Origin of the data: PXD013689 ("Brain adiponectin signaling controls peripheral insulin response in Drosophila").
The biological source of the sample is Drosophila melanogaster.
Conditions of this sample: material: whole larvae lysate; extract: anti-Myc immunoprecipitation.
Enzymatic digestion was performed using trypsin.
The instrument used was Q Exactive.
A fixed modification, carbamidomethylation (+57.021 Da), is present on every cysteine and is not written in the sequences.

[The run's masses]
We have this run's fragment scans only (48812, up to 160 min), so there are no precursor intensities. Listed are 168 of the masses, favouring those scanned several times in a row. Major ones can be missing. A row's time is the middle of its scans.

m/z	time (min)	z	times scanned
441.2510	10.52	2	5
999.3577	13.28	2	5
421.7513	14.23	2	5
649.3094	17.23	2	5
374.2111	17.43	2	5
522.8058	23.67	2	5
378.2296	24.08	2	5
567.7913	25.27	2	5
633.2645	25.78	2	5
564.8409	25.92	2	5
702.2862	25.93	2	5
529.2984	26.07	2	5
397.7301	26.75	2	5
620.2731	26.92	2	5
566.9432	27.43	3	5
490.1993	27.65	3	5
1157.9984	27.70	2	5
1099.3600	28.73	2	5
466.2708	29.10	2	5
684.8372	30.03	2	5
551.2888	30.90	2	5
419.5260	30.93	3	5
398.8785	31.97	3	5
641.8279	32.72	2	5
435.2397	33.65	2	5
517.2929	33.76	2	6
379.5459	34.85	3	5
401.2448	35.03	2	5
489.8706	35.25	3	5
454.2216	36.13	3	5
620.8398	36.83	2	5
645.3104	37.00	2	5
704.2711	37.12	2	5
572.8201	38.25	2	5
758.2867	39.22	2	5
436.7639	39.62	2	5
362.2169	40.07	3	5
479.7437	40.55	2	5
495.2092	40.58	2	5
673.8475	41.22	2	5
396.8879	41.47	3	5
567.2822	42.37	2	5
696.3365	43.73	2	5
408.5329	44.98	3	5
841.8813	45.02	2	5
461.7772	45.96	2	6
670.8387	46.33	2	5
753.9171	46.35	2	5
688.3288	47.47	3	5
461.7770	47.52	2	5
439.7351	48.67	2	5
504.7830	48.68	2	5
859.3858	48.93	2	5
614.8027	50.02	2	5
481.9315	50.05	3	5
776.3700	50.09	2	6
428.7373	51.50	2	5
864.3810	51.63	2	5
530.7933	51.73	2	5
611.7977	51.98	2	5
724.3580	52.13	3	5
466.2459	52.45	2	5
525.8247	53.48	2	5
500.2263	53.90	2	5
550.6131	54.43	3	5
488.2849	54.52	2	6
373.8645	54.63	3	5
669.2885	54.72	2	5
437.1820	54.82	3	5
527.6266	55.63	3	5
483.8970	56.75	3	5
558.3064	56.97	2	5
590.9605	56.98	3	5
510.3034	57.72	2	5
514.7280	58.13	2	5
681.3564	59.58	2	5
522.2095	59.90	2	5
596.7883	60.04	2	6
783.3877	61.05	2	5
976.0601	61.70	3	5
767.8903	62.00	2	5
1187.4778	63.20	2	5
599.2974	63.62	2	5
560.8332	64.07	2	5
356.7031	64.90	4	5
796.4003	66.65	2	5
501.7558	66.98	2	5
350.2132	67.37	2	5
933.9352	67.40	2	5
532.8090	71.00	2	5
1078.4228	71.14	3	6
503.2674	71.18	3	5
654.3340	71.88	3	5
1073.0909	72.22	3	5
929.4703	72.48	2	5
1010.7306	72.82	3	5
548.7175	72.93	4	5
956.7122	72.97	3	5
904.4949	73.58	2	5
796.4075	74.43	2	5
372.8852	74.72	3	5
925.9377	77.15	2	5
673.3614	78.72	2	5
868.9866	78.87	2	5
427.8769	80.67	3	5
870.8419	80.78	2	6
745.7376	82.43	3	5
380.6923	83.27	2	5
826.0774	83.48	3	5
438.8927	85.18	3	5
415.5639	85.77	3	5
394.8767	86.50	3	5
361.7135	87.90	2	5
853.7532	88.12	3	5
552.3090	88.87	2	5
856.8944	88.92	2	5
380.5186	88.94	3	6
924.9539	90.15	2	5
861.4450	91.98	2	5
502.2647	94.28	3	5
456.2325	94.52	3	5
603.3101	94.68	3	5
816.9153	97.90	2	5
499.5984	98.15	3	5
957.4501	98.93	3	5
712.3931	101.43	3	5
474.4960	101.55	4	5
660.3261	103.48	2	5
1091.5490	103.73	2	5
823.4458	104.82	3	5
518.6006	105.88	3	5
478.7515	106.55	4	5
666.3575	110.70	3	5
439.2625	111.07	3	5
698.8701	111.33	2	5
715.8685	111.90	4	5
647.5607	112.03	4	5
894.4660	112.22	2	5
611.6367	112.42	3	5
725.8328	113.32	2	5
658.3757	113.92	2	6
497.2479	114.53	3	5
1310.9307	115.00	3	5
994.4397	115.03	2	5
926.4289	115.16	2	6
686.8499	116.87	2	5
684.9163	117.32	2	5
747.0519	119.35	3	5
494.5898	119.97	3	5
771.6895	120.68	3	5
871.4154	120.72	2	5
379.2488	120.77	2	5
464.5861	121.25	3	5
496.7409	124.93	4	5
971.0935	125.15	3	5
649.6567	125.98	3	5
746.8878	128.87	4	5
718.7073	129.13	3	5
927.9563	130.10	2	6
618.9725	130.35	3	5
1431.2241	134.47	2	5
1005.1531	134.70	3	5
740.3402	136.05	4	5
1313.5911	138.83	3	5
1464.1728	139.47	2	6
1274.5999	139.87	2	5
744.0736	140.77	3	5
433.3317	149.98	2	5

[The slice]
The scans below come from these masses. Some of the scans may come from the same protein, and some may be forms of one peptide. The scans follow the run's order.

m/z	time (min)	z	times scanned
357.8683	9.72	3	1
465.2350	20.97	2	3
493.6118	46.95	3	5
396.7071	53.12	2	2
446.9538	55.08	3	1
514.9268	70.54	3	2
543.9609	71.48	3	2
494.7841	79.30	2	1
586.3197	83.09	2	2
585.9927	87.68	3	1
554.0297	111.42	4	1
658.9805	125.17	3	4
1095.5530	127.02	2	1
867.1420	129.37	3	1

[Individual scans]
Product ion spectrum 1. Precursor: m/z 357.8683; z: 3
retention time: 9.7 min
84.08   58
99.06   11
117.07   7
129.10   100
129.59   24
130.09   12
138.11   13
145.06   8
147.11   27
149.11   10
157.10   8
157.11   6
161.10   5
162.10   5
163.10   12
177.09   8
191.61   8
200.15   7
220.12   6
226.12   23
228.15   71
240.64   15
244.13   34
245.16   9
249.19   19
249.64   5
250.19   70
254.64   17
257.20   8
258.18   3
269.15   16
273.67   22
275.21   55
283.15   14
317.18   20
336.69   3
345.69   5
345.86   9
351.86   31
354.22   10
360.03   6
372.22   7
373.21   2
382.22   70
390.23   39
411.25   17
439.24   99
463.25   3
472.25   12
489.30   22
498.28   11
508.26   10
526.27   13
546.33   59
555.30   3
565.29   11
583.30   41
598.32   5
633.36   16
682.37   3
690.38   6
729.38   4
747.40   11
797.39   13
Proposed sequence: RAPGGSGVDKK, probability 0.99
From: Small ribosomal subunit protein eS10B (RpS10b, Q9VWG3)
What each peak is: y1-H2O (129.10), b5 (439.24), b2 (228.15), b4 (382.22), y5 (546.33), Imm-K-NH3 (84.08), y2 (275.21), b7 (583.30), y3 (390.23), int. DK (244.13), prec-H2O+++ (351.86), y1 (147.11), y2-NH3++ (129.59), int. APG (226.12), y4 (489.30), y5++ (273.67), y6++ (317.18), a5 (411.25), b6-H2O++ (254.64), y6 (633.36), b7-H2O++ (283.15), b6 (526.27), y2++ (138.11), b9 (797.39), b3++ (163.10), y1-NH3 (130.09), y8 (747.40), b7-H2O (565.29), a6 (498.28), b6-H2O (508.26), a4 (354.22), y4++ (245.16), y2-H2O (257.20), int. GV (157.10), b4++ (191.61), int. GS (145.06), y3-H2O (372.22), a2 (200.15), int. GS-CO (117.07), y7 (690.38), b5++ (220.12), y7++ (345.69), b8 (682.37), y2-NH3 (258.18), a7 (555.30), y7-H2O++ (336.69), y3-NH3 (373.21)

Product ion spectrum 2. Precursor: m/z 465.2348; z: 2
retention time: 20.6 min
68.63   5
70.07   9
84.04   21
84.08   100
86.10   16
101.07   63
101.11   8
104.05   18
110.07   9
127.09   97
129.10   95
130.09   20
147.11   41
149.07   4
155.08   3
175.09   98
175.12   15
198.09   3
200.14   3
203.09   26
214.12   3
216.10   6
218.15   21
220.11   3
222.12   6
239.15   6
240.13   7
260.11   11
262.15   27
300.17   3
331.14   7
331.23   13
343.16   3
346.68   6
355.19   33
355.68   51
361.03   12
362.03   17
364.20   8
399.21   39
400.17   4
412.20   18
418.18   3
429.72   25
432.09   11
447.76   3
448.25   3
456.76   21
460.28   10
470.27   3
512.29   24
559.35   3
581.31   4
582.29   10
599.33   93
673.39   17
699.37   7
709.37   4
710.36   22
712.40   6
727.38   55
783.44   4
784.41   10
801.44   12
Proposed sequence: AMQSLHSR, probability 0.99
From: Small ribosomal subunit protein eS10B (RpS10b, Q9VWG3)
What each peak is: a2 (175.09), y5 (599.33), Imm-Q (101.07), y6 (727.38), y6-NH3++ (355.68), y3 (399.21), y6-H2O++ (355.19), y2 (262.15), b2 (203.09), y7++ (429.72), y4 (512.29), y6-NH3 (710.36), Imm-Q-NH3 (84.04), Imm-M (104.05), Imm-L/I (86.10), y1 (175.12), int. MQ (260.11), y5-NH3 (582.29), Imm-H (110.07), y6++ (364.20), b3 (331.14), int. QS (216.10), y6-H2O (709.37), y5-H2O (581.31), b4-H2O (400.17), int. QS-H2O (198.09), b4 (418.18), y5++ (300.17)
Probably co-isolated: KQNVELAK, charge 2, m/z 465.27; its peaks: y1 (147.11), y2 (218.15), y3 (331.23), y4 (460.28), b4 (470.27), y5 (559.35), y6 (673.39), b6 (712.40), b7 (783.44), y7 (801.44)

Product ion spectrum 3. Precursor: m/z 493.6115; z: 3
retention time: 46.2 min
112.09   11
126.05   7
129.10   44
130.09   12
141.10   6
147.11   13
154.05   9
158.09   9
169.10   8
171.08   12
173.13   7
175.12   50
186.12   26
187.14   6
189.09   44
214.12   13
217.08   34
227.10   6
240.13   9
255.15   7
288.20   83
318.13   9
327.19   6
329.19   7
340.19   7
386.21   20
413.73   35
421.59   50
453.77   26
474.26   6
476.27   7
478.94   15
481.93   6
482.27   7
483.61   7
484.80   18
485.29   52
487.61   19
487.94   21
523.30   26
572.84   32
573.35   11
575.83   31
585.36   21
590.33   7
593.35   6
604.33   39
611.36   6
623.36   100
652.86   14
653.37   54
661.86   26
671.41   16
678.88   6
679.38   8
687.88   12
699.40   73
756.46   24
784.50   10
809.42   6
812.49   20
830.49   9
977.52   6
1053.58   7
Proposed sequence: SETVRPRPAVGGPR, probability 0.99
From: Small ribosomal subunit protein eS10B (RpS10b, Q9VWG3)
What each peak is: y12-NH3++ (623.36), y7 (653.37), y5 (485.29), y12+++ (421.59), y1 (175.12), a2 (189.09), b12++ (604.33), b7++ (413.73), b2 (217.08), y11-NH3++ (572.84), b11++ (575.83), y9++ (453.77), y10-NH3++ (523.30), prec-NH3+++ (487.94), y4 (386.21), prec-H2O+++ (487.61), b13++ (652.86), int. VGG (214.12), y13-NH3++ (687.88), Imm-R-NH3 (112.09), b3 (318.13), y1-NH3 (158.09), int. PA (169.10), y2-NH3 (255.15), int. PA-CO (141.10), b9-NH3 (977.52), y7++ (327.19), b7-NH3 (809.42)

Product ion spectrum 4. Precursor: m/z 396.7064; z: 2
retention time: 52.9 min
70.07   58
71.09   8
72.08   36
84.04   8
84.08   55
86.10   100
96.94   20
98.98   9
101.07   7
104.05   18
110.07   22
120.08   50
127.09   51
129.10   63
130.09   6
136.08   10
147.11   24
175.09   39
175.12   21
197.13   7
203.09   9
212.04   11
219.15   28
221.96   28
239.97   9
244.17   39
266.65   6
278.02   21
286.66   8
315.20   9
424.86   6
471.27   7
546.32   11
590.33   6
Proposed sequence: AMQFAPK, probability 0.70; or none of these, probability 0.30
From: Mitochondrial ribonuclease P protein 1 homolog (rswl, Q7JUX9), if the peptide is right
What each peak is: y1-H2O (129.10), Imm-P (70.07), Imm-K-NH3 (84.08), Imm-F (120.08), y2 (244.17), a2 (175.09), y1 (147.11), Imm-M (104.05), b2 (203.09), y3 (315.20), Imm-Q-NH3 (84.04), Imm-Q (101.07), y5 (590.33), y1-NH3 (130.09)

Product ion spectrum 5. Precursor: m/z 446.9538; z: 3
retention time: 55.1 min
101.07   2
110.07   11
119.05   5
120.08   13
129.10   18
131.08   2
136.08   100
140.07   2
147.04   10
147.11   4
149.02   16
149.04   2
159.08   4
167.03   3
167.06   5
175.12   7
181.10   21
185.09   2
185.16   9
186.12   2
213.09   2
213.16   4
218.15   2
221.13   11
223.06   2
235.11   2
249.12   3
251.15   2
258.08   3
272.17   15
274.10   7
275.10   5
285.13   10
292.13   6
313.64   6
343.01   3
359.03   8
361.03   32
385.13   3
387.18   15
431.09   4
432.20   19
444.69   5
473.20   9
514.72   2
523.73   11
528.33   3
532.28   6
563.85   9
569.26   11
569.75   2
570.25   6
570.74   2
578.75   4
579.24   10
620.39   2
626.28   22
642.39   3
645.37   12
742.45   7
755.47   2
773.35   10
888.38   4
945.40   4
Proposed sequence: VLAGKKPQSVLAK, probability 0.90
From: IP17216p (RpL23a, A1A6X4)
What each peak is: y1-H2O (129.10), y11++ (563.85), a2 (185.16), y7 (742.45), y1 (147.11), b2 (213.16), y10++ (528.33), Imm-Q (101.07), y12++ (620.39), y2 (218.15)
Probably co-isolated: YQTGDFGHCPR, charge 3, m/z 446.53; its peaks: y1 (175.12), y2 (272.17), b2 (292.13), y3 (432.20), y4 (569.26), y5 (626.28), y6 (773.35), y7 (888.38), y8 (945.40)

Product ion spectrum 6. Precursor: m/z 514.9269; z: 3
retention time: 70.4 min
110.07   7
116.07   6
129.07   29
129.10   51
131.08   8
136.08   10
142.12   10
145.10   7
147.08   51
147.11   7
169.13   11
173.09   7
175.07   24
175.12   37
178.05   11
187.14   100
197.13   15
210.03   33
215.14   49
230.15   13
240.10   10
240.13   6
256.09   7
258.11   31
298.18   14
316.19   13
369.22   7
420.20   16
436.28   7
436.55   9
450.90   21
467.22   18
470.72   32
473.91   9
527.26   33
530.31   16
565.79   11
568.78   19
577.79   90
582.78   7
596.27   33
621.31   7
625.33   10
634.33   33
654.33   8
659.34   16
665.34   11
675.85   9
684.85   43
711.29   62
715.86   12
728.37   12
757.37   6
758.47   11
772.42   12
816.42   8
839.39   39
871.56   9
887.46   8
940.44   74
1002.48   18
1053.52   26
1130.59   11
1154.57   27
Proposed sequence: not identified

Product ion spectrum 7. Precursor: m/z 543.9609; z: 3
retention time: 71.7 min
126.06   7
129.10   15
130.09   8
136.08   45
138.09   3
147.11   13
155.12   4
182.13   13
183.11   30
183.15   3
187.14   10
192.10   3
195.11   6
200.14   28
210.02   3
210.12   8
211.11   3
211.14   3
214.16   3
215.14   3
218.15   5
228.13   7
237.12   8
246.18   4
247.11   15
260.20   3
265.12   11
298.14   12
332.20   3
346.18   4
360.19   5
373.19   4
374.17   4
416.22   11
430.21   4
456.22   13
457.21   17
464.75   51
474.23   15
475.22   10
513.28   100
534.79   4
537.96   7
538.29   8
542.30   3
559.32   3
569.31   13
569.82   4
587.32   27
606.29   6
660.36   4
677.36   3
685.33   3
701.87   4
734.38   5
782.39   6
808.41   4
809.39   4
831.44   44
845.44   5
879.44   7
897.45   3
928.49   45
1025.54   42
Proposed sequence: unassigned

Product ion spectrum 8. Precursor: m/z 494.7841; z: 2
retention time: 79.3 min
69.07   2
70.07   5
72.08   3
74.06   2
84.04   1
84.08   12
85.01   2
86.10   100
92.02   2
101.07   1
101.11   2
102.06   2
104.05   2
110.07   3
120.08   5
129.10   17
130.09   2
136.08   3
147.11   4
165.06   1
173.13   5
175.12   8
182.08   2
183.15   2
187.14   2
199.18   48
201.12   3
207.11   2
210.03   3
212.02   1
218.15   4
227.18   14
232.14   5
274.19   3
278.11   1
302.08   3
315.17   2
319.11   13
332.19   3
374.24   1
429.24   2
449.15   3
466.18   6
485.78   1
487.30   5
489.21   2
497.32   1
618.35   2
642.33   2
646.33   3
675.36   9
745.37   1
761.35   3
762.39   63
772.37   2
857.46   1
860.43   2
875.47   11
Proposed sequence: ILSGMNVVR, probability 0.99
From: Peptidyl-prolyl cis-trans isomerase (Dmel\CG2852, Q9W227)
What each peak is: Imm-L/I (86.10), y7 (762.39), a2 (199.18), b2 (227.18), y8 (875.47), y6 (675.36), y1 (175.12), y4 (487.30), int. LS-CO (173.13), y2 (274.19), Imm-V (72.08), int. LS (201.12), Imm-M (104.05), y8-H2O++ (429.24), y8-H2O (857.46), y7-NH3 (745.37), prec-H2O++ (485.78)

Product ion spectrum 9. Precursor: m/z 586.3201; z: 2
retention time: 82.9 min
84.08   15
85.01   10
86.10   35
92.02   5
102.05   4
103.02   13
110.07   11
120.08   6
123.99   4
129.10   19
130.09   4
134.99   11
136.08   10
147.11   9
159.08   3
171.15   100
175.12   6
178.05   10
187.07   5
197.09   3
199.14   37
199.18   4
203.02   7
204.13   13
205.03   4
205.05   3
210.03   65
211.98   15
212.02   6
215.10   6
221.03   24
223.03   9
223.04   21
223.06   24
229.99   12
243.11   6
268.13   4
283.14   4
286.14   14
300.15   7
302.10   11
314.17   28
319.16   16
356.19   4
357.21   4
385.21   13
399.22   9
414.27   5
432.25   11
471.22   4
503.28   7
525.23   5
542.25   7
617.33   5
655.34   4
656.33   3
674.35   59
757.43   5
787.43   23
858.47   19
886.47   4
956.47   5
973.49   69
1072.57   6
Proposed sequence: VVDALGNAIDGK, probability 0.99
From: ATP synthase subunit alpha, mitochondrial (blw, P35381)
What each peak is: a2 (171.15), y10 (973.49), y7 (674.35), b2 (199.14), Imm-L/I (86.10), b3 (314.17), y8 (787.43), y9 (858.47), y1-H2O (129.10), y3 (319.16), Imm-K-NH3 (84.08), int. VDA (286.14), y2 (204.13), b4 (385.21), y4 (432.25), y1 (147.11), int. VDAL (399.22), int. DAL (300.15), y5 (503.28), y11 (1072.57), int. GNA (243.11), int. VD (215.10), y6 (617.33), int. DA (187.07), y10-NH3 (956.47), int. ALGN (356.19), a4 (357.21), y1-NH3 (130.09), int. DA-CO (159.08), y7-H2O (656.33)

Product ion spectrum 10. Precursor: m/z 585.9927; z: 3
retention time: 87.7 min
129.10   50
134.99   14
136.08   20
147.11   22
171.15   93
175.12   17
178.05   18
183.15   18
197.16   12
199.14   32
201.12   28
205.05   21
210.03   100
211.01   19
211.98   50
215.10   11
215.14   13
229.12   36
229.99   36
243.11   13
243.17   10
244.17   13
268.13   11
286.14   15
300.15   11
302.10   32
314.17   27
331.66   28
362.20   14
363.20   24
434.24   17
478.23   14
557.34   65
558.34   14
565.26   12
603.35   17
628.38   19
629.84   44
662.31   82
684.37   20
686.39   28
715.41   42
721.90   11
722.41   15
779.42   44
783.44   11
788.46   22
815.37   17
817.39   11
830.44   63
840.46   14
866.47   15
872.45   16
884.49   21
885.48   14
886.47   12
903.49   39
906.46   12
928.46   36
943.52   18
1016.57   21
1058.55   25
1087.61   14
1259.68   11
Compared with scan 9, this peptide measures about 584.33 Da heavier. Shared peaks include that scan's b2, b3 and y1. Shifted by that mass: scan 9's y2 to 788.46 (y8 here), y3 to 903.49 (y9 here), y4 to 1016.57 (y10 here), y5 to 1087.61 (y11 here).
Proposed sequence: VVDALGNAIDGKGAINTK, probability 0.99
From: ATP synthase subunit alpha, mitochondrial (blw, P35381)
What each peak is: a2 (171.15), y1-H2O (129.10), y16++ (779.42), y13++ (629.84), y9 (903.49), b2 (199.14), y14++ (686.39), b3 (314.17), y8 (788.46), y1 (147.11), y10 (1016.57), y6 (603.35), y15++ 13C (722.41), int. VDA (286.14), y3 (362.20), y11 (1087.61), y9-H2O (885.48), int. GNA (243.11), y9-NH3 (886.47), int. DAL (300.15), y15++ (721.90)
Probably co-isolated: IGRIEDVTPIPSDSTR, charge 3, m/z 585.98; its peaks: y1 (175.12), y3 (363.20), y4 (478.23), y5 (565.26), y6 (662.31), b6 (684.37), b7 (783.44), y8 (872.45)

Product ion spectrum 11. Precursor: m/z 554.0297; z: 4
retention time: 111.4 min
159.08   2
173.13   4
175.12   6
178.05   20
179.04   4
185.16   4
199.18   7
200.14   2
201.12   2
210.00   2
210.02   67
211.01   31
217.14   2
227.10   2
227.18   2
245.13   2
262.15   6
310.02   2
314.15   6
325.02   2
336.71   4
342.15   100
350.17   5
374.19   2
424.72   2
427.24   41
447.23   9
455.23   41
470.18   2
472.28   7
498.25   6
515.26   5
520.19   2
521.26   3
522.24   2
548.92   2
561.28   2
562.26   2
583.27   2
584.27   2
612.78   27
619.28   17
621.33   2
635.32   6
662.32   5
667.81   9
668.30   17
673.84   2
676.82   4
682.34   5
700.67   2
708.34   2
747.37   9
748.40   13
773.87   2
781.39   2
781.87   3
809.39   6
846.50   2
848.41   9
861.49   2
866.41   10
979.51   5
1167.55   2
Proposed sequence: IIKDFMIQGGDFTKGDGTGGR, probability 0.99
From: Peptidyl-prolyl cis-trans isomerase (Dmel\CG2852, Q9W227)
What each peak is: y13++ (612.78), y7 (619.28), y14-NH3++ (668.30), b6 (748.40), y5 (447.23), y9 (848.41), y8 (747.37), y14-H2O++ (667.81), a2 (199.18), y10++ (498.25), y1 (175.12), y14++ (676.82), y12++ (584.27), int. KDFM (522.24), y8++ (374.19), y9++ (424.72), b7 (861.49), b2 (227.18), y20+++ (700.67), y6 (562.26), y12 (1167.55)

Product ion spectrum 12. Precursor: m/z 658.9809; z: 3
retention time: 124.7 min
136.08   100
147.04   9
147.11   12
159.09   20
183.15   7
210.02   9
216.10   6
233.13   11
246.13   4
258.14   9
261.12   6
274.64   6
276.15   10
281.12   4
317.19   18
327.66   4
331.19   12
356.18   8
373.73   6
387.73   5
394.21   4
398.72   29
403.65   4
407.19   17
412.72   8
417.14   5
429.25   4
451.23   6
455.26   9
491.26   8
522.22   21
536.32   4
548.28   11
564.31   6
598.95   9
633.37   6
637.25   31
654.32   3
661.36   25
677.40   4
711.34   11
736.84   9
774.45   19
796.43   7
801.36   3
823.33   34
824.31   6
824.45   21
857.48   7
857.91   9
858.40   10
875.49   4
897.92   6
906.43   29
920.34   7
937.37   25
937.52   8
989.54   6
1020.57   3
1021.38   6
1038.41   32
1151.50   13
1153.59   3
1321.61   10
Proposed sequence: no peptide assigned

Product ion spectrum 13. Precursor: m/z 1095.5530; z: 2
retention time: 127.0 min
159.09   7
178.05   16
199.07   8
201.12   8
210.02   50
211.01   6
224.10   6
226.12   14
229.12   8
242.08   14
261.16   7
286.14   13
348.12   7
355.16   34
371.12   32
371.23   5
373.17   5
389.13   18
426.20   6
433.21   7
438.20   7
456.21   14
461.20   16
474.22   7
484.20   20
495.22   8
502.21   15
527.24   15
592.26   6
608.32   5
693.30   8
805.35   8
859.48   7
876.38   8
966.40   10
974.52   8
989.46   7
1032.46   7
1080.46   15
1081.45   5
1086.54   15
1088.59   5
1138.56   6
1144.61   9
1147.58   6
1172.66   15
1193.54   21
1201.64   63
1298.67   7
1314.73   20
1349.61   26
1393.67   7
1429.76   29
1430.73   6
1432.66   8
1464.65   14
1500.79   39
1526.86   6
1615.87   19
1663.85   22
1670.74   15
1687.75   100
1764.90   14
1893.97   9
Proposed sequence: APQETYADIGGLDTQIQEIK, probability 0.99
From: 26S proteasome regulatory subunit 4 (Rpt2, P48601)
What each peak is: y11 (1201.64), y14 (1500.79), int. PQE (355.16), y13 (1429.76), y15 (1663.85), y12 (1314.73), prec-H2O++ (1086.54), b5 (527.24), y16 (1764.90), int. PQET (456.21), y17 (1893.97), y10 (1144.61), y8 (974.52), b14 (1432.66), b8 (876.38), y7 (859.48), b9 (989.46), b4 (426.20), y3-H2O (371.23)

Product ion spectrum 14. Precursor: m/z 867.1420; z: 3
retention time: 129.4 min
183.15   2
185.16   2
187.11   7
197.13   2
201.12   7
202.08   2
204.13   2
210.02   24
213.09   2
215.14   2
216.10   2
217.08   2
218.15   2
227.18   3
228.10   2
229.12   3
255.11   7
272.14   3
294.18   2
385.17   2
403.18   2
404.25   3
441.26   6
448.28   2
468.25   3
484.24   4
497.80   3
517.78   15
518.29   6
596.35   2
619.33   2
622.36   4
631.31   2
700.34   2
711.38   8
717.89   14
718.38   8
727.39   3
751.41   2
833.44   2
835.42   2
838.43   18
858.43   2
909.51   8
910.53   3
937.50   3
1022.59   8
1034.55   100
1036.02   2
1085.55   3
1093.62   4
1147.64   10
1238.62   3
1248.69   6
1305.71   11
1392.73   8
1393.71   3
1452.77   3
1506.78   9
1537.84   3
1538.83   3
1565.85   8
Proposed sequence: DRPVKDVVIANSGTLPVSEAFSVAK, probability 0.99
From: Peptidyl-prolyl cis-trans isomerase (Dmel\CG2852, Q9W227)
What each peak is: y10 (1034.55), y8 (838.43), y10++ (517.78), b14-H2O++ (717.89), y13 (1305.71), y11 (1147.64), y15 (1506.78), b6 (711.38), b14-NH3++ (718.38), b9 (1022.59), b15 (1565.85), y14 (1392.73), b8 (909.51), int. VS (187.11), b2-NH3 (255.11), y2-NH3 (201.12), y12 (1248.69), b10 (1093.62), int. PVSEA (484.24), y6 (622.36), y9 (937.50), b4 (468.25), b14 (1452.77), b2 (272.14), y4 (404.25), int. PV (197.13), y7 (751.41), int. SE (217.08), int. PVSEAF (631.31), int. NS (202.08), b5 (596.35), int. TL (215.14), y2 (218.15)

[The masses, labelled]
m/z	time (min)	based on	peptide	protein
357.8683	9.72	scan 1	RAPGGSGVDKK	RpS10b
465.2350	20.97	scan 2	AMQSLHSR	RpS10b
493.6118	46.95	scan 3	SETVRPRPAVGGPR	RpS10b
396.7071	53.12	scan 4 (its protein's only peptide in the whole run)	AMQFAPK (uncertain)	rswl, if the peptide is right (rests on one peptide)
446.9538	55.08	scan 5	VLAGKKPQSVLAK	RpL23a
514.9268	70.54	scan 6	unknown	-
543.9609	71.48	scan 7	unknown	-
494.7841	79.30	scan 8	ILSGMNVVR	Peptidyl-prolyl cis-trans isomerase (Q9W227)
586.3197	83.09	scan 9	VVDALGNAIDGK	blw
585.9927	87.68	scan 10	VVDALGNAIDGKGAINTK	blw
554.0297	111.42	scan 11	IIKDFMIQGGDFTKGDGTGGR	Peptidyl-prolyl cis-trans isomerase (Q9W227)
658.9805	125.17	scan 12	unknown	-
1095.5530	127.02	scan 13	APQETYADIGGLDTQIQEIK	Rpt2
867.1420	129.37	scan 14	DRPVKDVVIANSGTLPVSEAFSVAK	Peptidyl-prolyl cis-trans isomerase (Q9W227)

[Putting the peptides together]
- Scans 1, 2 and 3: 3 peptides of Small ribosomal subunit protein eS10B (RpS10b, Q9VWG3). These scans cover residues 46-53, 98-111 and 128-138 of its 160 residues.
- Scans 8, 11 and 14: 3 peptides of Peptidyl-prolyl cis-trans isomerase (Dmel\CG2852, Q9W227). These scans cover residues 81-101, 157-165 and 176-200 of its 205 residues.
- Scans 9 and 10: 2 peptides of ATP synthase subunit alpha, mitochondrial (blw, P35381). These scans cover residues 149-166 of its 552 residues.